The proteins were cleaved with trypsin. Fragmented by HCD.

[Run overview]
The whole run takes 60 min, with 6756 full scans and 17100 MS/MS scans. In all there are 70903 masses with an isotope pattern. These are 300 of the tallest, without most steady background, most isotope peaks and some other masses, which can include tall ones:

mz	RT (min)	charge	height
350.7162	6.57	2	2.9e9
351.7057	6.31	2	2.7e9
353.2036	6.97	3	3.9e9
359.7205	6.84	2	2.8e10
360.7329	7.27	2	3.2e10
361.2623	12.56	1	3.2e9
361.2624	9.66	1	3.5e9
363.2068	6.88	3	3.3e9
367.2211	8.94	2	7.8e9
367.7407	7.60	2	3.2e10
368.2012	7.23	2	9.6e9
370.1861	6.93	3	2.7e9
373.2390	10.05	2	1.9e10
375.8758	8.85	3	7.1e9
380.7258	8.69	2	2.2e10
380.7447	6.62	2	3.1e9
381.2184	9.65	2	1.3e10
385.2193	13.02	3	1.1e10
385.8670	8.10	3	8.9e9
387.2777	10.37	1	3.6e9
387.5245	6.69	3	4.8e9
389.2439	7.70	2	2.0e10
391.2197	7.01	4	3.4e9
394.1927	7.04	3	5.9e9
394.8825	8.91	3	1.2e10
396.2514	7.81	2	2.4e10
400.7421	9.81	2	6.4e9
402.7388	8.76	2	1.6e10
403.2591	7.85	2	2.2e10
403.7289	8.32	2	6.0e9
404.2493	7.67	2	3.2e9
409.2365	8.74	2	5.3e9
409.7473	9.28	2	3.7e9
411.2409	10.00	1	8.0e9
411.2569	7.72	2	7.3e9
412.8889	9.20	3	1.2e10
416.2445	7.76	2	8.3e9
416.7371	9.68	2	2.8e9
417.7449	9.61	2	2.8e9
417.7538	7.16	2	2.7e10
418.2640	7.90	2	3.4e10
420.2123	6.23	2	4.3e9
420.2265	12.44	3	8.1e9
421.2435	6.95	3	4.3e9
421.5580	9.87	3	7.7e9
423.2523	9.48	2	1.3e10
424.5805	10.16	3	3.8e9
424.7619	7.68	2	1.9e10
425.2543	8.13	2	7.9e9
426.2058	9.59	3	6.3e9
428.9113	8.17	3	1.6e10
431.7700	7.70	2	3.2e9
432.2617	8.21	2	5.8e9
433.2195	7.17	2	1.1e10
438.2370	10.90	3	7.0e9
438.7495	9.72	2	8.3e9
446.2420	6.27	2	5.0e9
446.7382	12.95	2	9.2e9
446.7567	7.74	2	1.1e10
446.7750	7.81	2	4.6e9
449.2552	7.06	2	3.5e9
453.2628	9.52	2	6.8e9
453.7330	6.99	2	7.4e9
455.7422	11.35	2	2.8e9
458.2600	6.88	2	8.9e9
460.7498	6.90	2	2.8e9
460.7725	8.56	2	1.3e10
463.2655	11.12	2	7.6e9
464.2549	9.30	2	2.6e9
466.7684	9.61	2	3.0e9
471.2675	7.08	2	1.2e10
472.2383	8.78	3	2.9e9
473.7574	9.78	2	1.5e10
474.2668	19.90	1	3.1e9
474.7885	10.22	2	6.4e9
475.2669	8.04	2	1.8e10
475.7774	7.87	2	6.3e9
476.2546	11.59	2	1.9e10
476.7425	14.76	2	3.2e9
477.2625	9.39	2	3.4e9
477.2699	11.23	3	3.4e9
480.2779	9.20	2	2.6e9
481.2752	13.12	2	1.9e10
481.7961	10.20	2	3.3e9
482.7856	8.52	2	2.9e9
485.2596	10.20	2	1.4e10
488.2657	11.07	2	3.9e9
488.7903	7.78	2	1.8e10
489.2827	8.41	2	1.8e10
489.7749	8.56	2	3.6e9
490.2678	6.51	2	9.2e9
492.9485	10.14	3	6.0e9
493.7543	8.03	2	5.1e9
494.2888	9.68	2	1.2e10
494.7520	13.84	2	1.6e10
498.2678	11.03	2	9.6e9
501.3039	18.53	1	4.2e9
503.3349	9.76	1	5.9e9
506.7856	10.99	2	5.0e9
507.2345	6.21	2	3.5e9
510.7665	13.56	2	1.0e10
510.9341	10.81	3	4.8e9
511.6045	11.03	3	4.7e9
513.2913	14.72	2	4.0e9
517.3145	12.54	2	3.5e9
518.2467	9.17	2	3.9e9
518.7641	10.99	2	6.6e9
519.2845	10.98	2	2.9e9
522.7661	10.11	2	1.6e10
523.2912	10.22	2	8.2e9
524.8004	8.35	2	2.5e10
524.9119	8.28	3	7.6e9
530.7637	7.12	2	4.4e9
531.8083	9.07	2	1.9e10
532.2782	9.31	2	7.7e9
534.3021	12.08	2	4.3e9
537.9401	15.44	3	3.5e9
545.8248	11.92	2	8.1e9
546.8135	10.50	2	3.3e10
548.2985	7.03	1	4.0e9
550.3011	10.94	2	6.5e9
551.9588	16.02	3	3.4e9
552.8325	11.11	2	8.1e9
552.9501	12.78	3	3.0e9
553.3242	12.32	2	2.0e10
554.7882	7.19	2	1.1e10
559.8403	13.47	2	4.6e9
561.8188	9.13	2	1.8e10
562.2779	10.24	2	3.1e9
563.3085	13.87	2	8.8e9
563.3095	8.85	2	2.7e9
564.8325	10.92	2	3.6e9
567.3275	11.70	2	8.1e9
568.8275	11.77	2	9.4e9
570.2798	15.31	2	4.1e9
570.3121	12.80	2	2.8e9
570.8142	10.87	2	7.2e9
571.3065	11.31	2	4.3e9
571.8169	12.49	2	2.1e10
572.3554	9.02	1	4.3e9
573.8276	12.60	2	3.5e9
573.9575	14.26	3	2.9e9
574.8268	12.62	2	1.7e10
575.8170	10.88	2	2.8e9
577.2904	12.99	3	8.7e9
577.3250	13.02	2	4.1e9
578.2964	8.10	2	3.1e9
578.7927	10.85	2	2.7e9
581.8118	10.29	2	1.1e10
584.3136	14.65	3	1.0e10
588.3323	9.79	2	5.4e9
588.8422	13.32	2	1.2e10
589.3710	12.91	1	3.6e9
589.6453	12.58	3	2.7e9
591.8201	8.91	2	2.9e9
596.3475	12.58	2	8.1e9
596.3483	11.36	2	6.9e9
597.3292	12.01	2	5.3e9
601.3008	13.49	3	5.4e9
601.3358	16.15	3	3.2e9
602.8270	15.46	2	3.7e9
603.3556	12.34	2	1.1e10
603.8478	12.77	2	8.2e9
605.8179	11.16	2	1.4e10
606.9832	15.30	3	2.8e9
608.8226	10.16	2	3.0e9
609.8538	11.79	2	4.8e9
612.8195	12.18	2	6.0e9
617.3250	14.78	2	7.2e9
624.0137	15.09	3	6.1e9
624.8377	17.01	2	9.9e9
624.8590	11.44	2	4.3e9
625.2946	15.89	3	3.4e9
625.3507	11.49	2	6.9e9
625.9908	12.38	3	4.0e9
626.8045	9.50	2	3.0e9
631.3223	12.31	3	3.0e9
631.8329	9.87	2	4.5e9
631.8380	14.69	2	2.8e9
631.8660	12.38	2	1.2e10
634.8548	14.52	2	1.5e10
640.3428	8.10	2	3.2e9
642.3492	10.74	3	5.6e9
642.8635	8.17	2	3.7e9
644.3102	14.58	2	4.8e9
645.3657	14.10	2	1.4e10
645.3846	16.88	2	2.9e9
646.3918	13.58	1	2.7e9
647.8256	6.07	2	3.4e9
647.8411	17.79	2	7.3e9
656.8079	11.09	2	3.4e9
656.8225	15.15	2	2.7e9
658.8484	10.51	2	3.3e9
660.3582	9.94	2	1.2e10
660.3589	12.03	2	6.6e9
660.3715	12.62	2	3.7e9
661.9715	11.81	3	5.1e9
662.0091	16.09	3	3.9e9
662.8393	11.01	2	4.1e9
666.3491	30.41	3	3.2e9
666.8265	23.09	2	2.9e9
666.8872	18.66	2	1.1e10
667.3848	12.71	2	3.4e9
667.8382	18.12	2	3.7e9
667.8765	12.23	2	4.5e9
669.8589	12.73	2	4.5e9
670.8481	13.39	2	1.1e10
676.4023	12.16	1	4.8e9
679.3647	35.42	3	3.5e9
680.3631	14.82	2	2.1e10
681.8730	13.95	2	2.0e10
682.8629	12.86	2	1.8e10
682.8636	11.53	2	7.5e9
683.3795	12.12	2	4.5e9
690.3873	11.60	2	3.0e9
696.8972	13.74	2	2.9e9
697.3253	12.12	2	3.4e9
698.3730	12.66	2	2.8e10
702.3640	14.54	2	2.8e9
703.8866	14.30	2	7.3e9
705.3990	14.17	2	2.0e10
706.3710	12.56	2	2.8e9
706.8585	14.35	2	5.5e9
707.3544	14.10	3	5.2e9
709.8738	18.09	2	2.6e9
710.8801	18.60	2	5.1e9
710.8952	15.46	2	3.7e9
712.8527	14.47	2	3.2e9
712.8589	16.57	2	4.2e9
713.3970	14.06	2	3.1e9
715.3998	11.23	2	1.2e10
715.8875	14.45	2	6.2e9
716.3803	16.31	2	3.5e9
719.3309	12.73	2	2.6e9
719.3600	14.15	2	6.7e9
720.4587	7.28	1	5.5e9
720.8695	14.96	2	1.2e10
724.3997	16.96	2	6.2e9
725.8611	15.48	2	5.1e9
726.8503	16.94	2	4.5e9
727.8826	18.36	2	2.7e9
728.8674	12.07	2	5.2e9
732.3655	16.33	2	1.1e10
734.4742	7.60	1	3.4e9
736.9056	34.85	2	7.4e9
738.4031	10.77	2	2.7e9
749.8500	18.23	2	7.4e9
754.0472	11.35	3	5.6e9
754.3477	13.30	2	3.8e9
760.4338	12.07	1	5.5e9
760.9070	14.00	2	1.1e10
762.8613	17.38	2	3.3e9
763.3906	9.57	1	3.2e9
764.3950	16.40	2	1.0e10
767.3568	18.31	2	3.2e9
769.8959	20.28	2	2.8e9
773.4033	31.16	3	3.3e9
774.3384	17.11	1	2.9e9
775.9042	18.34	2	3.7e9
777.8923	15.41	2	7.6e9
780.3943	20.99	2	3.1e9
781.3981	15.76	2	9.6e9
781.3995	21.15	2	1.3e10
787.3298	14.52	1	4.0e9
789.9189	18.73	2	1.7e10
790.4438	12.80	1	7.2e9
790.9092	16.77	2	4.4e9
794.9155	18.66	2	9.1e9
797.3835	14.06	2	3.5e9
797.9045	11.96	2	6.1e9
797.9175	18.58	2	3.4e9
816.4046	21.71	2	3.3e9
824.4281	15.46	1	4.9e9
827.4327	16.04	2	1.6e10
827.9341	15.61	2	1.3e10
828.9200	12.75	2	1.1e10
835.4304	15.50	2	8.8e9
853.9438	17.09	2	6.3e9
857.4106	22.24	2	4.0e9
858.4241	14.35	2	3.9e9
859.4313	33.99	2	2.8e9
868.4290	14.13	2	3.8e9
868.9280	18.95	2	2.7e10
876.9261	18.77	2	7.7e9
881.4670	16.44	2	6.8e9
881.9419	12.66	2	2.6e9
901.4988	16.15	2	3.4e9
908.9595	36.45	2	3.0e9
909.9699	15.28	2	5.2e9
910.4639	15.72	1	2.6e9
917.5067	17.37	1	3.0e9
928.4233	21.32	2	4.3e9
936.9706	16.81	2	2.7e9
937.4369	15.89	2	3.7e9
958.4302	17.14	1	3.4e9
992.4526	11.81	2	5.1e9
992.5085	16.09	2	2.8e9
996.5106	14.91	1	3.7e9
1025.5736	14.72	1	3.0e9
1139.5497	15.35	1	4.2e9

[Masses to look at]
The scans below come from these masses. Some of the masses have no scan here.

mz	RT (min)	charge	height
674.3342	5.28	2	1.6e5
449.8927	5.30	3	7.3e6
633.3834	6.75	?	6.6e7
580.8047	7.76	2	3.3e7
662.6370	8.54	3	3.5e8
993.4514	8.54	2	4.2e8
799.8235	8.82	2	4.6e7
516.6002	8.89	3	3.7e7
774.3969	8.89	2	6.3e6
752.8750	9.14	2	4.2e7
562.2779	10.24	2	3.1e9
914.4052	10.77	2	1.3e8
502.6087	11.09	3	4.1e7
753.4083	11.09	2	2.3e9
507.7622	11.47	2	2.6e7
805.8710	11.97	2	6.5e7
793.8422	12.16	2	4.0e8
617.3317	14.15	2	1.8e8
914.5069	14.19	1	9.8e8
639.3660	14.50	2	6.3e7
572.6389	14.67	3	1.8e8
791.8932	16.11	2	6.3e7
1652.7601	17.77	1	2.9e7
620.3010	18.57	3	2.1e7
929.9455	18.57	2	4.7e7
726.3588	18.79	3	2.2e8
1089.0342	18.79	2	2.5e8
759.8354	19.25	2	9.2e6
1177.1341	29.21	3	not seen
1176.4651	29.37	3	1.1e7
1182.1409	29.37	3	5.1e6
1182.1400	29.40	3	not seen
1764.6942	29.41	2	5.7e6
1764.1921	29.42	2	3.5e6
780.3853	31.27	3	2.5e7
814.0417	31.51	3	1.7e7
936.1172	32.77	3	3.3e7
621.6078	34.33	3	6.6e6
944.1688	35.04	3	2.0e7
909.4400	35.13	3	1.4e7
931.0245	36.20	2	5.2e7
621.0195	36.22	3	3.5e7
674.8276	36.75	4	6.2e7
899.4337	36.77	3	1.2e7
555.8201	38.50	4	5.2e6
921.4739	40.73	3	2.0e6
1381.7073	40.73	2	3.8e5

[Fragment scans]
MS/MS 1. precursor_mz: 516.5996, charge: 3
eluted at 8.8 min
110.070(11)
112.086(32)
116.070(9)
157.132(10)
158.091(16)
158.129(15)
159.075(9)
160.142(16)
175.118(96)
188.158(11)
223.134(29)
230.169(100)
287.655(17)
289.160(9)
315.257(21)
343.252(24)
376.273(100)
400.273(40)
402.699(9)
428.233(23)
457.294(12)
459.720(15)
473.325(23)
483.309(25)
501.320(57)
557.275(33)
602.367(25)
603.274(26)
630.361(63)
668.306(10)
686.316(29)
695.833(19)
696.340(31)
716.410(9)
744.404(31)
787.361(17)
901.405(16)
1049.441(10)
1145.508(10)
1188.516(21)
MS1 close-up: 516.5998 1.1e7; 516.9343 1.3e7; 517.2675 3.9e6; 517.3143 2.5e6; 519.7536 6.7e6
Potential peptides:
1. [TMT6plex]-IGTENTEENRR | 99%
Fragment assignments: {"112.086": "R-NH3 immonium", "158.091": "y1-NH3", "159.075": "internal GT", "175.118": "y1", "223.134": "y3²⁺", "230.169": "intact tag", "287.655": "y4²⁺", "315.257": "a1", "343.252": "b1", "400.273": "b2", "402.699": "y6²⁺", "428.233": "y3-NH3", "459.720": "y7²⁺", "473.325": "a3", "483.309": "b3-H2O", "501.320": "b3", "557.275": "y4-NH3", "602.367": "a4", "603.274": "y10²⁺", "630.361": "b4", "686.316": "y5-NH3", "716.410": "a5", "744.404": "b5", "787.361": "y6-NH3", "901.405": "y7-NH3", "1188.516": "y10-NH3"}

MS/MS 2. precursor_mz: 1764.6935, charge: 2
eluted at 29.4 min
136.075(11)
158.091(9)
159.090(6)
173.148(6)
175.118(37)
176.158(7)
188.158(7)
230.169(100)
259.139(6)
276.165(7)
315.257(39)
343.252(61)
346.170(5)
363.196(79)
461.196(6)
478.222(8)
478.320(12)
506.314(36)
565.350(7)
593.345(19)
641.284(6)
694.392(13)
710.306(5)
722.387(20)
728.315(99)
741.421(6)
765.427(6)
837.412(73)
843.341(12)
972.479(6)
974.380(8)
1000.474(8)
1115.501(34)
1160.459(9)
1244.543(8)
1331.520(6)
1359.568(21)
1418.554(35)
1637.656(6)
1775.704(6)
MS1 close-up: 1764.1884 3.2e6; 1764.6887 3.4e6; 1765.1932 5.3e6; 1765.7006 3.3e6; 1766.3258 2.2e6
Potential peptides:
1. [TMT6plex]-LYSEDYDEDYDDELDSGNWMDSYDSTR with an M+1 precursor | 99%
Fragment assignments: {"136.075": "Y immonium", "158.091": "y1-NH3", "159.090": "W immonium", "175.118": "y1", "230.169": "intact tag", "259.139": "y2-NH3", "276.165": "y2", "315.257": "a1", "343.252": "b1", "346.170": "y3-NH3", "363.196": "y3", "461.196": "y4-NH3", "478.222": "y4", "478.320": "a2", "506.314": "b2", "565.350": "a3", "593.345": "b3", "641.284": "y5", "694.392": "a4", "710.306": "y6-H2O", "722.387": "b4", "728.315": "y6", "837.412": "b5", "843.341": "y7", "972.479": "a6", "974.380": "y8", "1000.474": "b6", "1115.501": "b7", "1160.459": "y9", "1244.543": "b8", "1331.520": "y11", "1359.568": "b9", "1418.554": "y12", "1637.656": "b11", "1775.704": "y15"}

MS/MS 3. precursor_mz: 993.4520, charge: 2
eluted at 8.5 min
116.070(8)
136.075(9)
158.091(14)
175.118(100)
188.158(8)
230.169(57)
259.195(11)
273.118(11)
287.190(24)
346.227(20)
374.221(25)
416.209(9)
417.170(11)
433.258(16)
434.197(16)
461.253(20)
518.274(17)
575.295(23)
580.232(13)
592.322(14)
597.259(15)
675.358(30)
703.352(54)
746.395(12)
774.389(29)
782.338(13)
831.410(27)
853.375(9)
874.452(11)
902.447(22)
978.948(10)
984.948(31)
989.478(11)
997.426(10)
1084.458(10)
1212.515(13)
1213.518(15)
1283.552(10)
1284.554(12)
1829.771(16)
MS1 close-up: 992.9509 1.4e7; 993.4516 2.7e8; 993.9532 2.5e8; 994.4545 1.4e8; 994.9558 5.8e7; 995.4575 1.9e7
Potential peptides:
1. [TMT6plex]-GSSGGQAGASGSAGQYGSDR | 99%
Fragment assignments: {"136.075": "Y immonium", "158.091": "y1-NH3", "175.118": "y1", "230.169": "intact tag", "259.195": "a1", "273.118": "y2-NH3", "287.190": "b1", "346.227": "a2", "374.221": "b2", "417.170": "y4-NH3", "433.258": "a3", "434.197": "y4", "461.253": "b3", "518.274": "b4", "575.295": "b5", "580.232": "y5-NH3", "597.259": "y5", "675.358": "a6", "703.352": "b6", "746.395": "a7", "774.389": "b7", "782.338": "y7", "831.410": "b8", "853.375": "y8", "874.452": "a9", "902.447": "b9", "984.948": "prec-NH3²⁺", "989.478": "b10", "997.426": "y10", "1084.458": "y11", "1212.515": "y13", "1213.518": "y13 iso1", "1283.552": "y14", "1284.554": "y14 iso1"}

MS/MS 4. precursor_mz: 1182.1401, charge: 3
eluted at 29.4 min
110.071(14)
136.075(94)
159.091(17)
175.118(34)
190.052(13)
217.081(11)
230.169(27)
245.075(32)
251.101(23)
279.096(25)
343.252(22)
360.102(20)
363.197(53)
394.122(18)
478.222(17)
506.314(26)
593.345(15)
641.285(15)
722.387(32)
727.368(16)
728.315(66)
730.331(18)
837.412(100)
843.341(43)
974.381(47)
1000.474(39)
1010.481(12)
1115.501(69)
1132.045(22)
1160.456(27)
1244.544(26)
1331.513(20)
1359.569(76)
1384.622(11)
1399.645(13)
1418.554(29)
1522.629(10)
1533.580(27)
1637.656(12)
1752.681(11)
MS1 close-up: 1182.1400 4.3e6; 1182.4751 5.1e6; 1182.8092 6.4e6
Potential peptides:
1. [TMT6plex]-LYSEDYDEDYDDELDSGNW[Oxidation]MDSYDSTR with an M+1 precursor | 85%
2. [TMT6plex]-LYSEDYDEDYDDELDSGNWM[Oxidation]DSYDSTR with an M+1 precursor | 5%
Same sequence; the site is what is uncertain.
Fragment assignments for the first candidate: {"136.075": "Y immonium", "159.091": "W immonium", "175.118": "y1", "217.081": "internal SE", "230.169": "intact tag", "245.075": "internal ED", "251.101": "internal YS", "279.096": "internal DY", "343.252": "b1", "360.102": "internal DED", "363.197": "y3", "394.122": "internal DYD", "478.222": "y4", "506.314": "b2", "593.345": "b3", "641.285": "y5", "722.387": "b4", "728.315": "y6", "837.412": "b5", "843.341": "y7", "974.381": "y8", "1000.474": "b6", "1115.501": "b7", "1244.544": "b8", "1359.569": "b9", "1522.629": "b10", "1637.656": "b11", "1752.681": "b12"}

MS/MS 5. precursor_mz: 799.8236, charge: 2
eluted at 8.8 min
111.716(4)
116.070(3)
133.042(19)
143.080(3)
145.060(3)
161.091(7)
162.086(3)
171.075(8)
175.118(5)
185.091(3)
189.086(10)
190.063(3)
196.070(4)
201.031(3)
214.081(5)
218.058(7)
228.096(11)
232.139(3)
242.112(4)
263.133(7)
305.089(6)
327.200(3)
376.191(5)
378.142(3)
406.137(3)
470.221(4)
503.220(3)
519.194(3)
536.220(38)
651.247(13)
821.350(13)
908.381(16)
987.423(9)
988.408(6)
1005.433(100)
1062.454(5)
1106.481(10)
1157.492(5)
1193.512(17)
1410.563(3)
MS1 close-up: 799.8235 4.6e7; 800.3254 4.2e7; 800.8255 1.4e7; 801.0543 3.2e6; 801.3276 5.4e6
Potential peptides:
1. TSGC[Carbamidomethyl]STPSGIDC[Carbamidomethyl]GSGR | 99%
Fragment assignments: {"133.042": "C(cam) immonium", "145.060": "internal SG", "161.091": "a2", "171.075": "b2-H2O", "175.118": "y1", "185.091": "internal PS", "189.086": "b2", "190.063": "internal GC[Carbamidomethyl]-CO", "218.058": "internal GC[Carbamidomethyl]", "228.096": "b3-H2O", "232.139": "y2", "242.112": "internal PSG", "305.089": "internal SGC[Carbamidomethyl]", "376.191": "y4", "378.142": "a4", "406.137": "b4", "470.221": "internal PSGID", "503.220": "y10²⁺", "519.194": "y5-NH3", "536.220": "y5", "651.247": "y6", "821.350": "y8", "908.381": "y9", "987.423": "y10-H2O", "988.408": "y10-NH3", "1005.433": "y10", "1106.481": "y11", "1193.512": "y12", "1410.563": "y14"}

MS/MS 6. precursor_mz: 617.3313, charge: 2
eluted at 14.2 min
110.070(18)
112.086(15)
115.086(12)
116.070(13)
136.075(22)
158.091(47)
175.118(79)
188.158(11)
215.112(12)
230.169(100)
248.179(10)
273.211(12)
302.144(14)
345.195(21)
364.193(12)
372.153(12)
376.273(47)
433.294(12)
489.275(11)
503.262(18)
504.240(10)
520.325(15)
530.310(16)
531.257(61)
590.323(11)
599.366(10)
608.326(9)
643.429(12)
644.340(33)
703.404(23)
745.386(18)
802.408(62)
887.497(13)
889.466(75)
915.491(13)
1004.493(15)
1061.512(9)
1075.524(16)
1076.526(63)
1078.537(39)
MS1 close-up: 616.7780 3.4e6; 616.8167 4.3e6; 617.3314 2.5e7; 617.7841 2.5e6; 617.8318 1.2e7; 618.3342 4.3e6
Potential peptides:
1. [TMT6plex]-DGEITGLSGR | 99%
Fragment assignments: {"112.086": "R-NH3 immonium", "158.091": "y1-NH3", "175.118": "y1", "215.112": "y2-NH3", "230.169": "intact tag", "302.144": "y3-NH3", "345.195": "b1", "489.275": "y5", "503.262": "a3", "531.257": "b3", "590.323": "y6", "608.326": "prec-H2O²⁺", "644.340": "b4", "703.404": "y7", "745.386": "b5", "802.408": "b6", "887.497": "a7", "889.466": "y9", "915.491": "b7"}

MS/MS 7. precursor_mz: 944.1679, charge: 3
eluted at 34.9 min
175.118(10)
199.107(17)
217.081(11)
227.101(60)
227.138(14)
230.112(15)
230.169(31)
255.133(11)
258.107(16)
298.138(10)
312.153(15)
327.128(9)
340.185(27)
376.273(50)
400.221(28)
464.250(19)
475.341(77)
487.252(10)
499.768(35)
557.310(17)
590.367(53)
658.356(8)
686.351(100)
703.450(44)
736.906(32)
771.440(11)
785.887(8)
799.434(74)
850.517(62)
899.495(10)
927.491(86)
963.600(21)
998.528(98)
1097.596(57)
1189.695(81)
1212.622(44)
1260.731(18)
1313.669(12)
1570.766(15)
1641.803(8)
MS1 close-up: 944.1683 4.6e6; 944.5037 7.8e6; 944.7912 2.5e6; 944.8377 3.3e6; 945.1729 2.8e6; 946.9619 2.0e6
Potential peptides:
1. [TMT6plex]-PTEEIQAVDTQEAPEIFLDVK[TMT6plex] | 99%
Fragment assignments: {"199.107": "internal PE-CO", "217.081": "internal DT", "227.101": "internal PE", "230.112": "internal TQ", "230.169": "intact tag", "258.107": "internal QE", "298.138": "internal EAP", "340.185": "internal PEI", "376.273": "y1", "475.341": "y2", "487.252": "internal PEIF", "557.310": "b3", "590.367": "y3", "658.356": "a4", "686.351": "b4", "703.450": "y4", "771.440": "a5", "799.434": "b5", "850.517": "y5", "899.495": "a6", "927.491": "b6", "963.600": "y6", "998.528": "b7", "1097.596": "b8", "1189.695": "y8", "1212.622": "b9", "1260.731": "y9", "1313.669": "b10", "1570.766": "b12", "1641.803": "b13"}

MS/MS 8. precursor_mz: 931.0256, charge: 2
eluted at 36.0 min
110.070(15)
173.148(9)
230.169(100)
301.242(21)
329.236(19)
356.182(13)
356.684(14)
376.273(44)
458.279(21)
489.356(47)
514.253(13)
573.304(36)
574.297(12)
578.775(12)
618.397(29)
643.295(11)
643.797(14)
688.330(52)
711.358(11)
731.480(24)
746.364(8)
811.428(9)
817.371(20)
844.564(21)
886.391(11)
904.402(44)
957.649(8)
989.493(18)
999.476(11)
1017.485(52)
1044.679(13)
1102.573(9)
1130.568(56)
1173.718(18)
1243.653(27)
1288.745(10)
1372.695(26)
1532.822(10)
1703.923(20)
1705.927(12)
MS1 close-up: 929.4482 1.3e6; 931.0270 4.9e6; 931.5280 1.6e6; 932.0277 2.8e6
Potential peptides:
1. [TMT6plex]-VEDDESLLLELK[TMT6plex] | 99%
Fragment assignments: {"230.169": "intact tag", "301.242": "a1", "329.236": "b1", "376.273": "y1", "458.279": "b2", "489.356": "y2", "573.304": "b3", "618.397": "y3", "688.330": "b4", "731.480": "y4", "817.371": "b5", "844.564": "y5", "886.391": "b6-H2O", "904.402": "b6", "957.649": "y6", "989.493": "a7", "999.476": "b7-H2O", "1017.485": "b7", "1044.679": "y7", "1102.573": "a8", "1130.568": "b8", "1173.718": "y8", "1243.653": "b9", "1288.745": "y9", "1372.695": "b10", "1532.822": "y11"}

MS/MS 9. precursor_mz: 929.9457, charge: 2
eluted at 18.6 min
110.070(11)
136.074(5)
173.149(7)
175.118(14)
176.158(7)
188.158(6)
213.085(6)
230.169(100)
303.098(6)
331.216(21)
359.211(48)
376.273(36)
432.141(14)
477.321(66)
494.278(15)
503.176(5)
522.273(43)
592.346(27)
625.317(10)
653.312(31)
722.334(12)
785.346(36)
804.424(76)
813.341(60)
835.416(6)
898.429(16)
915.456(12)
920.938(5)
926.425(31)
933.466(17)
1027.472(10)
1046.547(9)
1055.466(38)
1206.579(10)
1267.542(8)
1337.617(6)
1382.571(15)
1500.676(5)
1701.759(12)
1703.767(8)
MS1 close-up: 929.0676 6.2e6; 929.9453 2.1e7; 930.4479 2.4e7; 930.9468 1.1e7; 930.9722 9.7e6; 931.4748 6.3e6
Potential peptides:
1. [TMT6plex]-EYMC[Carbamidomethyl]IEPDDTK[TMT6plex] | 99%
Fragment assignments: {"136.074": "Y immonium", "213.085": "internal PD", "230.169": "intact tag", "331.216": "a1", "359.211": "b1", "376.273": "y1", "477.321": "y2", "494.278": "a2", "522.273": "b2", "592.346": "y3", "625.317": "a3", "653.312": "b3", "785.346": "a4", "804.424": "y5", "813.341": "b4", "898.429": "a5", "915.456": "y6-H2O", "920.938": "prec-H2O²⁺", "926.425": "b5", "933.466": "y6", "1027.472": "a6", "1046.547": "y7", "1055.466": "b6", "1206.579": "y8", "1267.542": "b8", "1337.617": "y9", "1382.571": "b9", "1500.676": "y10"}

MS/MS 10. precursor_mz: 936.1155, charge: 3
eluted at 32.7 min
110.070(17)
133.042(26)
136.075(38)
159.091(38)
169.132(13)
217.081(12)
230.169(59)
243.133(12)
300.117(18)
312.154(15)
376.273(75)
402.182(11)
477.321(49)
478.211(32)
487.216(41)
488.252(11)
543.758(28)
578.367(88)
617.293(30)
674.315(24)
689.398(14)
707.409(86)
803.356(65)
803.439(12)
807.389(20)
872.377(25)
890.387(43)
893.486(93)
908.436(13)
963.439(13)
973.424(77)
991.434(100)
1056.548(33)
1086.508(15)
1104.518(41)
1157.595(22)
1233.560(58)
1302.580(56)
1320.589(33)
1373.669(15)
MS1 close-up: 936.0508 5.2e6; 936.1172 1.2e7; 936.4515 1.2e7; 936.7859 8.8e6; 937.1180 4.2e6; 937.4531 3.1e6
Potential peptides:
1. [TMT6plex]-EEEGESTLESLSETYWETTK[TMT6plex] | 99%
Fragment assignments: {"136.075": "Y immonium", "159.091": "W immonium", "217.081": "internal ES", "230.169": "intact tag", "243.133": "internal LE", "376.273": "y1", "477.321": "y2", "488.252": "b2", "578.367": "y3", "617.293": "b3", "674.315": "b4", "689.398": "y4-H2O", "707.409": "y4", "803.356": "b5", "872.377": "b6-H2O", "890.387": "b6", "893.486": "y5", "963.439": "a7", "973.424": "b7-H2O", "991.434": "b7", "1056.548": "y6", "1086.508": "b8-H2O", "1104.518": "b8", "1157.595": "y7", "1233.560": "b9", "1302.580": "b10-H2O", "1320.589": "b10", "1373.669": "y9"}

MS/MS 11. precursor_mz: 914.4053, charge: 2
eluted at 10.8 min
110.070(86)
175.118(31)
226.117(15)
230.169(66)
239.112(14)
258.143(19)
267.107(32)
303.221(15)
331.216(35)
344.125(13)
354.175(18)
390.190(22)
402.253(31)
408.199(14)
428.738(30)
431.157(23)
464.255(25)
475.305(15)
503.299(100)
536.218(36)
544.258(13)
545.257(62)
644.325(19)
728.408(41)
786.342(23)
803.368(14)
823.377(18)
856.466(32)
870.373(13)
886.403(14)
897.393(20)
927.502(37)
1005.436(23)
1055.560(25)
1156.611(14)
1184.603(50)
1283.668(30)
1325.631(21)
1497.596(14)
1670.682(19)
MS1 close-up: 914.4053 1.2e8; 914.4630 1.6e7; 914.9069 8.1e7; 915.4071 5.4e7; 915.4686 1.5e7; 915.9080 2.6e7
Compared with scan 5, the neutral mass is about 229.16 Da heavier. Recurring here: scan 5's y1, y5 and y10.
Potential peptides:
1. [TMT6plex]-TSGC[Carbamidomethyl]STPSGIDC[Carbamidomethyl]GSGR | 90%
Fragment assignments: {"175.118": "y1", "230.169": "intact tag", "303.221": "a1", "331.216": "b1", "536.218": "y5", "823.377": "b6", "1005.436": "y10", "1497.596": "y15"}

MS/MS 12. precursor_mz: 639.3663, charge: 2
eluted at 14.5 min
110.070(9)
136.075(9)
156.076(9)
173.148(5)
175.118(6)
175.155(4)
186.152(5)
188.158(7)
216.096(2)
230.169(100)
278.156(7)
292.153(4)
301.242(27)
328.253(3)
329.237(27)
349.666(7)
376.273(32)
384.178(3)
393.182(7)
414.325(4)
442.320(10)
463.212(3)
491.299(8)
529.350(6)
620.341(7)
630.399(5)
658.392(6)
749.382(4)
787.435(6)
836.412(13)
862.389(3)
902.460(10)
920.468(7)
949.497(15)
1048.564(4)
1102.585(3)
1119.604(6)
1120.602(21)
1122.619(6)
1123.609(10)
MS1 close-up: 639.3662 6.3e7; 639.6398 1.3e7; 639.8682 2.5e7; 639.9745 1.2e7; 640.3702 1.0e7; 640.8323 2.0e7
Potential peptides:
1. [TMT6plex]-VLSEEDK[TMT6plex] | 99%
Fragment assignments: {"230.169": "intact tag", "301.242": "a1", "329.237": "b1", "376.273": "y1", "414.325": "a2", "442.320": "b2", "491.299": "y2", "529.350": "b3", "620.341": "y3", "630.399": "a4", "658.392": "b4", "749.382": "y4", "787.435": "b5", "836.412": "y5", "902.460": "b6", "949.497": "y6"}

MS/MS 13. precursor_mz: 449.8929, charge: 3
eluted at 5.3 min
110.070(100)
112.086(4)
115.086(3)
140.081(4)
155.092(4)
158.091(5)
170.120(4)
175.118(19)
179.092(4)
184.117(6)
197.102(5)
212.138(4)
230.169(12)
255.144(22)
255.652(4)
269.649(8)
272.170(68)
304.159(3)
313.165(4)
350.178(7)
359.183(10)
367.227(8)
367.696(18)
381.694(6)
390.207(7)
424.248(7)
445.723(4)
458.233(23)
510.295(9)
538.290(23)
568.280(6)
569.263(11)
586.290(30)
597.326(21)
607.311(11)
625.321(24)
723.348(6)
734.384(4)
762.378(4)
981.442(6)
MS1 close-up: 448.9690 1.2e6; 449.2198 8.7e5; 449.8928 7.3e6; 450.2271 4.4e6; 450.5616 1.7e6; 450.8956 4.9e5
Potential peptides:
1. [TMT6plex]-HGNSHQGEPR | 99%
Fragment assignments: {"110.070": "H immonium", "112.086": "R-NH3 immonium", "158.091": "y1-NH3", "175.118": "y1", "184.117": "b1²⁺", "230.169": "intact tag", "255.144": "y2-NH3", "269.649": "b3²⁺", "272.170": "y2", "304.159": "b4-H2O²⁺", "313.165": "b4²⁺", "367.227": "b1", "381.694": "b5²⁺", "424.248": "b2", "445.723": "b6²⁺", "458.233": "y4", "510.295": "a3", "538.290": "b3", "568.280": "y5-H2O", "569.263": "y5-NH3", "586.290": "y5", "597.326": "a4", "607.311": "b4-H2O", "625.321": "b4", "723.348": "y6", "734.384": "a5", "762.378": "b5", "981.442": "y9"}

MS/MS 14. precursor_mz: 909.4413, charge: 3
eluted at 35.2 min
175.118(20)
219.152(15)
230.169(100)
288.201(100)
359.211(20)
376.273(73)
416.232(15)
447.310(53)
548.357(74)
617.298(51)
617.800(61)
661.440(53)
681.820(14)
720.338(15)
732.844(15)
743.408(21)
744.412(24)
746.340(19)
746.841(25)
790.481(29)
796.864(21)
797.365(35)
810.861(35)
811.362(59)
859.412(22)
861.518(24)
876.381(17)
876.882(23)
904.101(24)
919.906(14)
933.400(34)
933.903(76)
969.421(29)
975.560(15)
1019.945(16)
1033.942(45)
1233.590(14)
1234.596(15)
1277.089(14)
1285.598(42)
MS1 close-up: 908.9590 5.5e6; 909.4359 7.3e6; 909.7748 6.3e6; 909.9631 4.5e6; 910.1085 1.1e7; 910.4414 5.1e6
Potential peptides:
1. [TMT6plex]-EMTERLEDEEEMNAELTAK[TMT6plex] | 99%
Fragment assignments: {"230.169": "intact tag", "359.211": "b1", "376.273": "y1", "447.310": "y2", "548.357": "y3", "617.298": "b8²⁺", "617.800": "b8²⁺ iso1", "661.440": "y4", "681.820": "b9²⁺", "720.338": "b4", "746.340": "b10²⁺", "746.841": "b10²⁺ iso1", "790.481": "y5", "810.861": "b11²⁺", "811.362": "b11²⁺ iso1", "859.412": "b5-NH3", "861.518": "y6", "876.381": "b12²⁺", "876.882": "b12²⁺ iso1", "933.400": "b13²⁺", "975.560": "y7", "1233.590": "b8", "1234.596": "b8 iso1"}

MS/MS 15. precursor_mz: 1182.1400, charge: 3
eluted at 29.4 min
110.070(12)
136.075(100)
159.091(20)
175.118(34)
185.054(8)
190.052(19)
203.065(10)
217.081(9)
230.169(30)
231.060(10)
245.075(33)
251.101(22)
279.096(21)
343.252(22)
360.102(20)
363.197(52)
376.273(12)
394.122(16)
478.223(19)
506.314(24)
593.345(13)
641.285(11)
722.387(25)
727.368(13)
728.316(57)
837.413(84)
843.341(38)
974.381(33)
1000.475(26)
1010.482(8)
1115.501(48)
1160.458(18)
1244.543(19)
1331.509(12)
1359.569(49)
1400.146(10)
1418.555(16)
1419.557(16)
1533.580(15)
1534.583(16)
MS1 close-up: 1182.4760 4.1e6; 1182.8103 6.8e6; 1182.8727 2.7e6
Potential peptides:
1. [TMT6plex]-LYSEDYDEDYDDELDSGNW[Oxidation]MDSYDSTR with an M+1 precursor | 85%
2. [TMT6plex]-LYSEDYDEDYDDELDSGNWM[Oxidation]DSYDSTR with an M+1 precursor | 5%
Same sequence; the site is what is uncertain.
Fragment assignments for the first candidate: {"136.075": "Y immonium", "159.091": "W immonium", "175.118": "y1", "185.054": "internal DS-H2O", "203.065": "internal DS", "217.081": "internal SE", "230.169": "intact tag", "231.060": "internal DD", "245.075": "internal ED", "251.101": "internal YS", "279.096": "internal DY", "343.252": "b1", "360.102": "internal DED", "363.197": "y3", "394.122": "internal DYD", "478.223": "y4", "506.314": "b2", "593.345": "b3", "641.285": "y5", "722.387": "b4", "728.316": "y6", "837.413": "b5", "843.341": "y7", "974.381": "y8", "1000.475": "b6", "1115.501": "b7", "1244.543": "b8", "1359.569": "b9"}

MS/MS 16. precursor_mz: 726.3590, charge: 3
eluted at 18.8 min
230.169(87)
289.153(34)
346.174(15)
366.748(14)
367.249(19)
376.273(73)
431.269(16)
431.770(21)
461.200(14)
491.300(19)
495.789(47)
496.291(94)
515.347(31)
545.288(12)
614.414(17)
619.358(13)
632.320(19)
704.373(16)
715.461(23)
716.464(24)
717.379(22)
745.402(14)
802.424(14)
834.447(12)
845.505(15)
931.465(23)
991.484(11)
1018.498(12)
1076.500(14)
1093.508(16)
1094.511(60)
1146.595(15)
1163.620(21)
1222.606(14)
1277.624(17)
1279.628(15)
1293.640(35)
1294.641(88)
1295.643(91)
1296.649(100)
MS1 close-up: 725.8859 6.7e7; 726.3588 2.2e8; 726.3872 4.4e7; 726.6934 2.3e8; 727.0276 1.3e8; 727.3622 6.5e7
Potential peptides:
1. [TMT6plex]-EWSLGESPAGGEEQDK[TMT6plex] | 99%
Fragment assignments: {"230.169": "intact tag", "376.273": "y1", "491.300": "y2", "545.288": "b2", "619.358": "y3", "632.320": "b3", "745.402": "b4", "802.424": "b5", "931.465": "b6", "991.484": "y7", "1018.498": "b7"}

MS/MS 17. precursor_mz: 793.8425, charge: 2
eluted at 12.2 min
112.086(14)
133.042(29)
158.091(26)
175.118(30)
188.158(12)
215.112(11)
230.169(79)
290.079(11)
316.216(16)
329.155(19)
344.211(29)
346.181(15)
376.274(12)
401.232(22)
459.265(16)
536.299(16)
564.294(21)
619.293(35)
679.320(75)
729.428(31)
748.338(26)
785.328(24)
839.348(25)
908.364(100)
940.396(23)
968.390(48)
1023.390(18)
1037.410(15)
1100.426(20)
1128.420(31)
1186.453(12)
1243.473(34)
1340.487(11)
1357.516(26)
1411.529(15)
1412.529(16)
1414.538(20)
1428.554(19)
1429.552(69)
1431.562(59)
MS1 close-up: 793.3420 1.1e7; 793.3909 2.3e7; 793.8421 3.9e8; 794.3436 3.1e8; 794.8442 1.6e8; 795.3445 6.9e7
Potential peptides:
1. [TMT6plex]-NGYDC[Carbamidomethyl]EC[Carbamidomethyl]LGGGR | 99%
Fragment assignments: {"112.086": "R-NH3 immonium", "133.042": "C(cam) immonium", "158.091": "y1-NH3", "175.118": "y1", "215.112": "y2-NH3", "230.169": "intact tag", "290.079": "internal C[Carbamidomethyl]E", "316.216": "a1", "329.155": "y4-NH3", "344.211": "b1", "346.181": "y4", "401.232": "b2", "459.265": "y5", "536.299": "a3", "564.294": "b3", "619.293": "y6", "679.320": "b4", "748.338": "y7", "785.328": "prec-NH3²⁺", "839.348": "b5", "908.364": "y8", "940.396": "a6", "968.390": "b6", "1023.390": "y9", "1100.426": "a7", "1128.420": "b7", "1186.453": "y10", "1243.473": "y11"}

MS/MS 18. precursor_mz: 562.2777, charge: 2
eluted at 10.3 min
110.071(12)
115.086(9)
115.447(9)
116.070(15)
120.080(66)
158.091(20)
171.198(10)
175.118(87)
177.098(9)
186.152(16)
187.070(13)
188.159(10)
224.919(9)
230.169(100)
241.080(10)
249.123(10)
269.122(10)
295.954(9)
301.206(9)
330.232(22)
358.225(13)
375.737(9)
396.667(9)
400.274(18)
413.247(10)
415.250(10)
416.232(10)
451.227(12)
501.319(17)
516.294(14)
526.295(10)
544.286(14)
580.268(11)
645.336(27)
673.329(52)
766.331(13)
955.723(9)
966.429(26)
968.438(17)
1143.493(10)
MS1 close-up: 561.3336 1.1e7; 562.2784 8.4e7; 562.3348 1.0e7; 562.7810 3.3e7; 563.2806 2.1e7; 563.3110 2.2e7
Potential peptides:
1. [TMT6plex]-QGEEFER | 98%
Fragment assignments: {"120.080": "F immonium", "158.091": "y1-NH3", "175.118": "y1", "187.070": "internal GE", "230.169": "intact tag", "330.232": "a1", "358.225": "b1", "415.250": "b2", "451.227": "y3", "516.294": "a3", "544.286": "b3", "580.268": "y4", "645.336": "a4", "673.329": "b4", "766.331": "y6"}

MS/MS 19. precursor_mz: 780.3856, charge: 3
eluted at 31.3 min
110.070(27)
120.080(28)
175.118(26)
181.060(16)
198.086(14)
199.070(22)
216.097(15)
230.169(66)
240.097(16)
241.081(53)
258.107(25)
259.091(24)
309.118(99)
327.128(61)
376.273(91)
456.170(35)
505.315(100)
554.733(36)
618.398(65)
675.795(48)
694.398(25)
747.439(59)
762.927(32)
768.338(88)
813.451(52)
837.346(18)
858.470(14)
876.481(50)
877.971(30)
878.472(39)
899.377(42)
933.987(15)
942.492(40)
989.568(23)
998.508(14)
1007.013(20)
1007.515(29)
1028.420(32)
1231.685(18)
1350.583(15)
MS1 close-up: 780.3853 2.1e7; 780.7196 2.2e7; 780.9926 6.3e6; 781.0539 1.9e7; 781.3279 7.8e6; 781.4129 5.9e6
Potential peptides: unidentified

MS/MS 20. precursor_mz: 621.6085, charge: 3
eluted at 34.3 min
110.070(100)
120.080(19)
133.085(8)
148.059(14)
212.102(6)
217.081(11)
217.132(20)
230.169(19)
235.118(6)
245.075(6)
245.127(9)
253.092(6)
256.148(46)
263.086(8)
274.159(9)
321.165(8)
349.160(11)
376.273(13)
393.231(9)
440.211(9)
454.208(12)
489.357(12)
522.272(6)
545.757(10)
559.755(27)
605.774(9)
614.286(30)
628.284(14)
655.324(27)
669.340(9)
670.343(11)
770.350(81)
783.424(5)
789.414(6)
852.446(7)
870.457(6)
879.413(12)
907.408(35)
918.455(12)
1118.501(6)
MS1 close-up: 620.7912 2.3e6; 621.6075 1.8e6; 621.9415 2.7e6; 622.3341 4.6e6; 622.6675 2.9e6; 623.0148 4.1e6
Potential peptides:
1. [TMT6plex]-YFDDHPNHPFTDE | 99%
Fragment assignments: {"110.070": "H immonium", "120.080": "F immonium", "148.059": "y1", "212.102": "internal PN", "217.081": "internal TD", "217.132": "internal PF-CO", "230.169": "intact tag", "235.118": "internal HP", "245.075": "y2-H2O", "245.127": "internal PF", "253.092": "internal DH", "263.086": "y2", "349.160": "internal HPN", "393.231": "b1", "454.208": "b5²⁺", "559.755": "b7²⁺", "628.284": "b8²⁺", "655.324": "b3", "770.350": "b4", "879.413": "a5", "907.408": "b5", "1118.501": "b7"}

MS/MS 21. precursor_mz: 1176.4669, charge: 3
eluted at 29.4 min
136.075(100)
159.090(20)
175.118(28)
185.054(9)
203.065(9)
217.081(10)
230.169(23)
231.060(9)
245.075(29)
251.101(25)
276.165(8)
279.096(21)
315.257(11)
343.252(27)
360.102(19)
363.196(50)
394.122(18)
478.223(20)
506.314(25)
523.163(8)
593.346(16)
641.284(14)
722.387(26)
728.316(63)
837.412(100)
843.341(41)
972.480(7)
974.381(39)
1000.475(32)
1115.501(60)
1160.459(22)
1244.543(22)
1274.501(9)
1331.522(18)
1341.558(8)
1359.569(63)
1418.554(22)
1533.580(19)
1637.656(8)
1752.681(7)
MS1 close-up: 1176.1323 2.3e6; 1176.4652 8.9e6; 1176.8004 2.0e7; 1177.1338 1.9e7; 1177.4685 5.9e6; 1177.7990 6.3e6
Potential peptides:
1. [TMT6plex]-LYSEDYDEDYDDELDSGNWMDSYDSTR | 99%
Fragment assignments: {"136.075": "Y immonium", "159.090": "W immonium", "175.118": "y1", "185.054": "internal DS-H2O", "203.065": "internal DS", "217.081": "internal SE", "230.169": "intact tag", "231.060": "internal DD", "245.075": "internal ED", "251.101": "internal YS", "276.165": "y2", "279.096": "internal DY", "315.257": "a1", "343.252": "b1", "360.102": "internal DED", "363.196": "y3", "394.122": "internal DYD", "478.223": "y4", "506.314": "b2", "523.163": "internal EDYD", "593.346": "b3", "641.284": "y5", "722.387": "b4", "728.316": "y6", "837.412": "b5", "843.341": "y7", "972.480": "a6", "974.381": "y8", "1000.475": "b6", "1115.501": "b7", "1160.459": "y9", "1244.543": "b8", "1274.501": "y10", "1331.522": "y11", "1341.558": "b9-H2O", "1359.569": "b9", "1418.554": "y12", "1533.580": "y13", "1637.656": "b11", "1752.681": "b12"}

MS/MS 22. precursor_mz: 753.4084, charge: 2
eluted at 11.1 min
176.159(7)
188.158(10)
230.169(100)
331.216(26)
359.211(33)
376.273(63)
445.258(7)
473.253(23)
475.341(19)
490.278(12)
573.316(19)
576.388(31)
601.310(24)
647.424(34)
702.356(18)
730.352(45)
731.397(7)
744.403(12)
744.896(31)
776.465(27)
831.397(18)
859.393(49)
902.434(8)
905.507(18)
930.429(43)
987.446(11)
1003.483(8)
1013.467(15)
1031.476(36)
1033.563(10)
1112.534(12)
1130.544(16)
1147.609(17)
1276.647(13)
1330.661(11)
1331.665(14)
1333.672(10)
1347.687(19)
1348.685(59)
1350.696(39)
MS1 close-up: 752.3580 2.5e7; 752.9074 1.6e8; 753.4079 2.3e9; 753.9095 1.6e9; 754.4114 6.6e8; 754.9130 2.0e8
Potential peptides:
1. [TMT6plex]-ENQEEATVK[TMT6plex] | 99%
Fragment assignments: {"230.169": "intact tag", "331.216": "a1", "359.211": "b1", "376.273": "y1", "445.258": "a2", "473.253": "b2", "475.341": "y2", "573.316": "a3", "576.388": "y3", "601.310": "b3", "647.424": "y4", "702.356": "a4", "730.352": "b4", "744.403": "prec-H2O²⁺", "744.896": "prec-NH3²⁺", "776.465": "y5", "831.397": "a5", "859.393": "b5", "902.434": "a6", "905.507": "y6", "930.429": "b6", "1003.483": "a7", "1013.467": "b7-H2O", "1031.476": "b7", "1033.563": "y7", "1112.534": "b8-H2O", "1130.544": "b8", "1147.609": "y8"}

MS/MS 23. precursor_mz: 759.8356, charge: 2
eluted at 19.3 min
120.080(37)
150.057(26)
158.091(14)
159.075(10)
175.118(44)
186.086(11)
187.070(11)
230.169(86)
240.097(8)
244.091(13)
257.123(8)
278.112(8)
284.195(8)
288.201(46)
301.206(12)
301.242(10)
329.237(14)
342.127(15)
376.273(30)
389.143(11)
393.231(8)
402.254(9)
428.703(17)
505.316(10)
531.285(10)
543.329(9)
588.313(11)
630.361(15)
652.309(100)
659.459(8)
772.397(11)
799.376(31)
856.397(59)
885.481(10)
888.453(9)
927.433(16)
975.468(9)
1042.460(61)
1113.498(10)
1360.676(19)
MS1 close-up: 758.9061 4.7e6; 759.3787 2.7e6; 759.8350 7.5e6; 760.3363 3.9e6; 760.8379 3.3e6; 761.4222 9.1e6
Potential peptides:
1. [TMT6plex]-YSGDFGADAQGAM | 99%
Fragment assignments: {"120.080": "F immonium", "150.057": "y1", "158.091": "internal QG-CO", "159.075": "internal AD-CO", "186.086": "internal QG", "187.070": "internal AD", "230.169": "intact tag", "244.091": "internal GAD", "257.123": "internal AQG", "278.112": "y3", "389.143": "y4-NH3", "393.231": "b1", "652.309": "b4", "799.376": "b5", "856.397": "b6", "927.433": "b7", "1042.460": "b8", "1113.498": "b9"}

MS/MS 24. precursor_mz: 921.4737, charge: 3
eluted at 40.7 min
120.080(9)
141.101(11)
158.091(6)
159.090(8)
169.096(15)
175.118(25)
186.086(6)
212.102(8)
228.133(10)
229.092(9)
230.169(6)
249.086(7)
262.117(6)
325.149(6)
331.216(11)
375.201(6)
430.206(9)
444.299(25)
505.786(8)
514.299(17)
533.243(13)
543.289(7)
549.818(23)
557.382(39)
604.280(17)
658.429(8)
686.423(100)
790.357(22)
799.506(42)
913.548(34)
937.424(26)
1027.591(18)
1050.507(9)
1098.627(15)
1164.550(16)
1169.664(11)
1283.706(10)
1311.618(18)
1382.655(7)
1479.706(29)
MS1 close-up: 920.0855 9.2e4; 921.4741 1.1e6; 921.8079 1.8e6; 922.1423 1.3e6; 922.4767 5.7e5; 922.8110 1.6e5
Potential peptides:
1. [TMT6plex]-TLLELNNAANPAFNLFWAGWDR | 99%
Fragment assignments: {"120.080": "F immonium", "141.101": "internal PA-CO", "158.091": "y1-NH3", "159.090": "W immonium", "169.096": "internal PA", "175.118": "y1", "186.086": "internal NA", "212.102": "internal NP", "228.133": "internal LN", "229.092": "internal NN", "230.169": "intact tag", "262.117": "internal FN", "331.216": "b1", "375.201": "internal FNL", "430.206": "internal NPAF", "444.299": "b2", "533.243": "y4", "543.289": "internal PAFNL", "557.382": "b3", "604.280": "y5", "658.429": "a4", "686.423": "b4", "790.357": "y6", "799.506": "b5", "913.548": "b6", "937.424": "y7", "1027.591": "b7", "1050.507": "y8", "1098.627": "b8", "1164.550": "y9", "1169.664": "b9", "1283.706": "b10", "1311.618": "y10", "1382.655": "y11", "1479.706": "y12"}

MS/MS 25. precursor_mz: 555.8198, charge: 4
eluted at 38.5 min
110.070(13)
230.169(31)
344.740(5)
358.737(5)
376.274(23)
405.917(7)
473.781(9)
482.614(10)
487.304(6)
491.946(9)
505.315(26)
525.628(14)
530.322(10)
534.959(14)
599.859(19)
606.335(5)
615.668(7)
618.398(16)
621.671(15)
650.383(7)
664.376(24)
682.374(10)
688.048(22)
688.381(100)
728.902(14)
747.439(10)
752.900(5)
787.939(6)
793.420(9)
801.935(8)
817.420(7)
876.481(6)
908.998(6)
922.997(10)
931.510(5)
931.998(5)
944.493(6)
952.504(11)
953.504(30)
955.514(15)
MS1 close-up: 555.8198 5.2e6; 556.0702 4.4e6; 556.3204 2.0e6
Potential peptides:
1. [TMT6plex]-K[TMT6plex]EETLREEELEK[TMT6plex] | 99%
Fragment assignments: {"230.169": "intact tag", "358.737": "b2²⁺", "376.274": "y1", "405.917": "b6³⁺", "473.781": "b4²⁺", "487.304": "y2-H2O", "491.946": "b8³⁺", "505.315": "y2", "530.322": "b5²⁺", "534.959": "b9³⁺", "599.859": "b6-NH3²⁺", "615.668": "b11³⁺", "618.398": "y3", "664.376": "b7-NH3²⁺", "688.381": "y9²⁺", "728.902": "b8-NH3²⁺", "747.439": "y4", "752.900": "y10²⁺", "793.420": "b9-NH3²⁺", "801.935": "b9²⁺", "817.420": "y11²⁺", "876.481": "y5", "922.997": "b11²⁺"}

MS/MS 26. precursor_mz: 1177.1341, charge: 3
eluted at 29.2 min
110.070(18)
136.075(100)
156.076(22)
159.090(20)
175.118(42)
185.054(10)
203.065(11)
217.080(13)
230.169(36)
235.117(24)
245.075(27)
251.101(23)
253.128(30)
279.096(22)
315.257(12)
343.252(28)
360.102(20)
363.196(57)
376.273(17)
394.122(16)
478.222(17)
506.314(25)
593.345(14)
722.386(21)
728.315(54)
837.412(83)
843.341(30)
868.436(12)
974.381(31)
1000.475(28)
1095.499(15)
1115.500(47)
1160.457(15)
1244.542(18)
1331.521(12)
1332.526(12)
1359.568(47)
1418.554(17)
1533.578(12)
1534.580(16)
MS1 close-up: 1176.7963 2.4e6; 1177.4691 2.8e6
Potential peptides:
1. [TMT6plex]-LYSEDYDEDYDDELDSGNWMDSYDSTR with an M+2 precursor | 99%
Fragment assignments: {"136.075": "Y immonium", "159.090": "W immonium", "175.118": "y1", "185.054": "internal DS-H2O", "203.065": "internal DS", "217.080": "internal SE", "230.169": "intact tag", "245.075": "internal ED", "251.101": "internal YS", "279.096": "internal DY", "315.257": "a1", "343.252": "b1", "360.102": "internal DED", "363.196": "y3", "394.122": "internal DYD", "478.222": "y4", "506.314": "b2", "593.345": "b3", "722.386": "b4", "728.315": "y6", "837.412": "b5", "843.341": "y7", "974.381": "y8", "1000.475": "b6", "1115.500": "b7", "1160.457": "y9", "1244.542": "b8", "1331.521": "y11", "1332.526": "y11 iso1", "1359.568": "b9", "1418.554": "y12", "1533.578": "y13", "1534.580": "y13 iso1"}

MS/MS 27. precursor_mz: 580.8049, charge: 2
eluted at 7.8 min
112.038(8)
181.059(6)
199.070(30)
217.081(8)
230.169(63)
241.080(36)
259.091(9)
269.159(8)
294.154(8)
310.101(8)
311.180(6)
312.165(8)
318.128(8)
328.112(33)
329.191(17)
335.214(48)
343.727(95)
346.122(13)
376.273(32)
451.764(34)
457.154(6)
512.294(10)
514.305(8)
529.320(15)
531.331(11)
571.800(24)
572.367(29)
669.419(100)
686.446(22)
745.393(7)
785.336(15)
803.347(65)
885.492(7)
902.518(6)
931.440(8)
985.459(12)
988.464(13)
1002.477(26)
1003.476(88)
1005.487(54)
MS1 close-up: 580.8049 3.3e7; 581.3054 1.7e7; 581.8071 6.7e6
Potential peptides:
1. [Acetyl]-SESEPGRK[TMT6plex] | 98%
Fragment assignments: {"199.070": "internal ES-H2O", "217.081": "internal ES", "230.169": "intact tag", "241.080": "b2-H2O", "259.091": "b2", "311.180": "internal PGR", "318.128": "a3", "328.112": "b3-H2O", "335.214": "y4-NH3²⁺", "343.727": "y4²⁺", "346.122": "b3", "376.273": "y1", "451.764": "y6²⁺", "457.154": "b4-H2O", "571.800": "prec-H2O²⁺", "572.367": "y3-NH3", "669.419": "y4-NH3", "686.446": "y4", "785.336": "b7", "885.492": "y6-NH3", "902.518": "y6"}

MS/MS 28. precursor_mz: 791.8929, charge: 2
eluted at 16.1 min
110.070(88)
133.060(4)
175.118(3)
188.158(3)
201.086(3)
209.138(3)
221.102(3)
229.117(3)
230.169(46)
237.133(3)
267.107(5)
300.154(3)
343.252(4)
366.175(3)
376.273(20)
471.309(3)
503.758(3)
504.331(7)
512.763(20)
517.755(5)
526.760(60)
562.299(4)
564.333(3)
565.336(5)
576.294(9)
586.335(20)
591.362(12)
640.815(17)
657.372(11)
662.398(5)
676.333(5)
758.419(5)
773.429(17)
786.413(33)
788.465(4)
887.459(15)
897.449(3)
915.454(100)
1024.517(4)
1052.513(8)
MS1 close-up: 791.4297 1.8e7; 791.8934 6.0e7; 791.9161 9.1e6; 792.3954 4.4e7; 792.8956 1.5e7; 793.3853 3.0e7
Potential peptides:
1. [TMT6plex]-SAFTDTAEENIR | 60%
Fragment assignments: {"175.118": "y1", "230.169": "intact tag", "1024.517": "a8", "1052.513": "b8"}

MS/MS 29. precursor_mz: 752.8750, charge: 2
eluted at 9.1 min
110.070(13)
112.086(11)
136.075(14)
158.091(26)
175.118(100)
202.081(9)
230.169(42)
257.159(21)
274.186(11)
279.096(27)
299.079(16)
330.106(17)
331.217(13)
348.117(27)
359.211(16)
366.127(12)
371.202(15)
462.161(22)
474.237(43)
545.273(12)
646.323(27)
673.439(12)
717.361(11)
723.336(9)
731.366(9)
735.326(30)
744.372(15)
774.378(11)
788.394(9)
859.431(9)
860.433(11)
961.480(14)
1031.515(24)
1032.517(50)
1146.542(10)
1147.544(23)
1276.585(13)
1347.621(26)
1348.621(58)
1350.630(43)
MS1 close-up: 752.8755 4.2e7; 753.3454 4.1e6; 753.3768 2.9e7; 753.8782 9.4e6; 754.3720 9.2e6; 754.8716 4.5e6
Potential peptides:
1. [TMT6plex]-EDATAGSQAGGGVR | 99%
Fragment assignments: {"112.086": "R-NH3 immonium", "158.091": "y1-NH3", "175.118": "y1", "230.169": "intact tag", "257.159": "y2-NH3", "274.186": "y2", "331.217": "a1", "359.211": "b1", "371.202": "y4-NH3", "474.237": "b2", "545.273": "b3", "646.323": "b4", "717.361": "b5", "774.378": "b6", "788.394": "y9", "859.431": "y10", "1031.515": "y12", "1146.542": "y13"}

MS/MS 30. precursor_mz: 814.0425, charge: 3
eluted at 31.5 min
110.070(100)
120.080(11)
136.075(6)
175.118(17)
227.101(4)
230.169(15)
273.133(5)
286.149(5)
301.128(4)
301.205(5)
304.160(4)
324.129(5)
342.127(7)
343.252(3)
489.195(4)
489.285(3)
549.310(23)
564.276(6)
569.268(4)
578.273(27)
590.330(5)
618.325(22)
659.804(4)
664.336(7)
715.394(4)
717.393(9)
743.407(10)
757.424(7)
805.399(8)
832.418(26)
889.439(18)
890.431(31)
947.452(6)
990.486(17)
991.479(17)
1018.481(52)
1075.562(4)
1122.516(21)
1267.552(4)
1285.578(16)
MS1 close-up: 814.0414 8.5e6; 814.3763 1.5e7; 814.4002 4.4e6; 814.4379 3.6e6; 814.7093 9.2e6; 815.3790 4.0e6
Potential peptides:
1. [TMT6plex]-ASTEVDGEHYMTPEDFVQR | 99%
Fragment assignments: {"110.070": "H immonium", "120.080": "F immonium", "136.075": "Y immonium", "175.118": "y1", "227.101": "internal PE", "230.169": "intact tag", "273.133": "internal HY-CO", "286.149": "y2-NH3", "301.128": "internal HY", "301.205": "b1", "324.129": "internal GEH", "342.127": "internal PED", "489.195": "internal PEDF", "489.285": "b3", "549.310": "y4", "569.268": "b9-H2O²⁺", "578.273": "b9²⁺", "590.330": "a4", "618.325": "b4", "659.804": "b10²⁺", "664.336": "y5", "717.393": "b5", "832.418": "b6", "889.439": "b7", "890.431": "y7", "990.486": "a8", "991.479": "y8", "1018.481": "b8", "1122.516": "y9", "1285.578": "y10"}

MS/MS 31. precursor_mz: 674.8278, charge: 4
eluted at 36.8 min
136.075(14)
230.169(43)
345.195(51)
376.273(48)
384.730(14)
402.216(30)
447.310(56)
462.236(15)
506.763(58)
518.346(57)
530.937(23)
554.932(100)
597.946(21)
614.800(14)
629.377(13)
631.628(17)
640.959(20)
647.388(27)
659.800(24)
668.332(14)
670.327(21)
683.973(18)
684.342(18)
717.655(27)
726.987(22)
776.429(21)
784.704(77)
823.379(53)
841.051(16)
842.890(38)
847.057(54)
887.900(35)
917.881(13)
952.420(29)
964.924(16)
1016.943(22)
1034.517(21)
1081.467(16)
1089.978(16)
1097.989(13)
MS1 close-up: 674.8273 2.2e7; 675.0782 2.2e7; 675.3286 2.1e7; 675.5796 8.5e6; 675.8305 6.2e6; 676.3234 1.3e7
Potential peptides:
1. [TMT6plex]-DGPLREDSERYDEEEEAAK[TMT6plex] | 99%
Fragment assignments: {"136.075": "Y immonium", "230.169": "intact tag", "345.195": "b1", "376.273": "y1", "384.730": "b5²⁺", "402.216": "b2", "447.310": "y2", "462.236": "b10³⁺", "506.763": "b7²⁺", "518.346": "y3", "554.932": "b12³⁺", "597.946": "b13³⁺", "614.800": "b9²⁺", "629.377": "y4-H2O", "640.959": "b14³⁺", "647.388": "y4", "670.327": "prec-H2O⁴⁺", "683.973": "b15³⁺", "684.342": "b10-NH3²⁺", "726.987": "b16³⁺", "776.429": "y5", "784.704": "y18³⁺", "823.379": "b12-NH3²⁺", "842.890": "y12²⁺", "887.900": "b13-NH3²⁺", "952.420": "b14-NH3²⁺", "964.924": "y14²⁺", "1016.943": "b15-NH3²⁺", "1034.517": "y7", "1081.467": "b16-NH3²⁺", "1089.978": "b16²⁺"}

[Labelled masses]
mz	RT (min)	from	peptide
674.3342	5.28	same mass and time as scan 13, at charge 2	[TMT6plex]-HGNSHQGEPR
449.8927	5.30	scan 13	[TMT6plex]-HGNSHQGEPR
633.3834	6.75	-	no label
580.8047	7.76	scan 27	[Acetyl]-SESEPGRK[TMT6plex]
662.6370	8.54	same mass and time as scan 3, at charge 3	[TMT6plex]-GSSGGQAGASGSAGQYGSDR
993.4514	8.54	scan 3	[TMT6plex]-GSSGGQAGASGSAGQYGSDR
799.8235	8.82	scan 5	TSGC[Carbamidomethyl]STPSGIDC[Carbamidomethyl]GSGR
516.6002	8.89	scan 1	[TMT6plex]-IGTENTEENRR
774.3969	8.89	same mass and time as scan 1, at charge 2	[TMT6plex]-IGTENTEENRR
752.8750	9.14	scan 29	[TMT6plex]-EDATAGSQAGGGVR
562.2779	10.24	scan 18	[TMT6plex]-QGEEFER
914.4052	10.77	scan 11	[TMT6plex]-TSGC[Carbamidomethyl]STPSGIDC[Carbamidomethyl]GSGR
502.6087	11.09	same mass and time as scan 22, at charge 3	[TMT6plex]-ENQEEATVK[TMT6plex]
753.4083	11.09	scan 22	[TMT6plex]-ENQEEATVK[TMT6plex]
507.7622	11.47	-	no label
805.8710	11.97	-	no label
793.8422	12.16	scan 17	[TMT6plex]-NGYDC[Carbamidomethyl]EC[Carbamidomethyl]LGGGR
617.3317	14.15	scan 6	[TMT6plex]-DGEITGLSGR
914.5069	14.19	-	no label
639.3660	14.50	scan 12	[TMT6plex]-VLSEEDK[TMT6plex]
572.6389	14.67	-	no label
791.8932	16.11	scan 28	[TMT6plex]-SAFTDTAEENIR (uncertain)
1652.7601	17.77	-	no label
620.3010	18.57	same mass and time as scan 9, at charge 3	[TMT6plex]-EYMC[Carbamidomethyl]IEPDDTK[TMT6plex]
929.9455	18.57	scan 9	[TMT6plex]-EYMC[Carbamidomethyl]IEPDDTK[TMT6plex]
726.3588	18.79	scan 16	[TMT6plex]-EWSLGESPAGGEEQDK[TMT6plex]
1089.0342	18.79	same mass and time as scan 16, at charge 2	[TMT6plex]-EWSLGESPAGGEEQDK[TMT6plex]
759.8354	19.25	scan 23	[TMT6plex]-YSGDFGADAQGAM
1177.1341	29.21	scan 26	[TMT6plex]-LYSEDYDEDYDDELDSGNWMDSYDSTR with an M+2 precursor
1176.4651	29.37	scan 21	[TMT6plex]-LYSEDYDEDYDDELDSGNWMDSYDSTR
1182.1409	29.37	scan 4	[TMT6plex]-LYSEDYDEDYDDELDSGNW[Oxidation]MDSYDSTR with an M+1 precursor (site uncertain)
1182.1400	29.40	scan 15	[TMT6plex]-LYSEDYDEDYDDELDSGNW[Oxidation]MDSYDSTR with an M+1 precursor (site uncertain)
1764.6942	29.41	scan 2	[TMT6plex]-LYSEDYDEDYDDELDSGNWMDSYDSTR with an M+1 precursor
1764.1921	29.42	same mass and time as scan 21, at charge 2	[TMT6plex]-LYSEDYDEDYDDELDSGNWMDSYDSTR
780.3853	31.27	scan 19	no label
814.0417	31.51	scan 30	[TMT6plex]-ASTEVDGEHYMTPEDFVQR
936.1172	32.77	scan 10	[TMT6plex]-EEEGESTLESLSETYWETTK[TMT6plex]
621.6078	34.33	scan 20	[TMT6plex]-YFDDHPNHPFTDE
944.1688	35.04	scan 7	[TMT6plex]-PTEEIQAVDTQEAPEIFLDVK[TMT6plex]
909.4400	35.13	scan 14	[TMT6plex]-EMTERLEDEEEMNAELTAK[TMT6plex]
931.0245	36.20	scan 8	[TMT6plex]-VEDDESLLLELK[TMT6plex]
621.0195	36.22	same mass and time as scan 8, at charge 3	[TMT6plex]-VEDDESLLLELK[TMT6plex]
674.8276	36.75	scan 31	[TMT6plex]-DGPLREDSERYDEEEEAAK[TMT6plex]
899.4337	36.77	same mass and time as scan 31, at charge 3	[TMT6plex]-DGPLREDSERYDEEEEAAK[TMT6plex]
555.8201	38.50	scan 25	[TMT6plex]-K[TMT6plex]EETLREEELEK[TMT6plex]
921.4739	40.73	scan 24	[TMT6plex]-TLLELNNAANPAFNLFWAGWDR
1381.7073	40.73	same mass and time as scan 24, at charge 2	[TMT6plex]-TLLELNNAANPAFNLFWAGWDR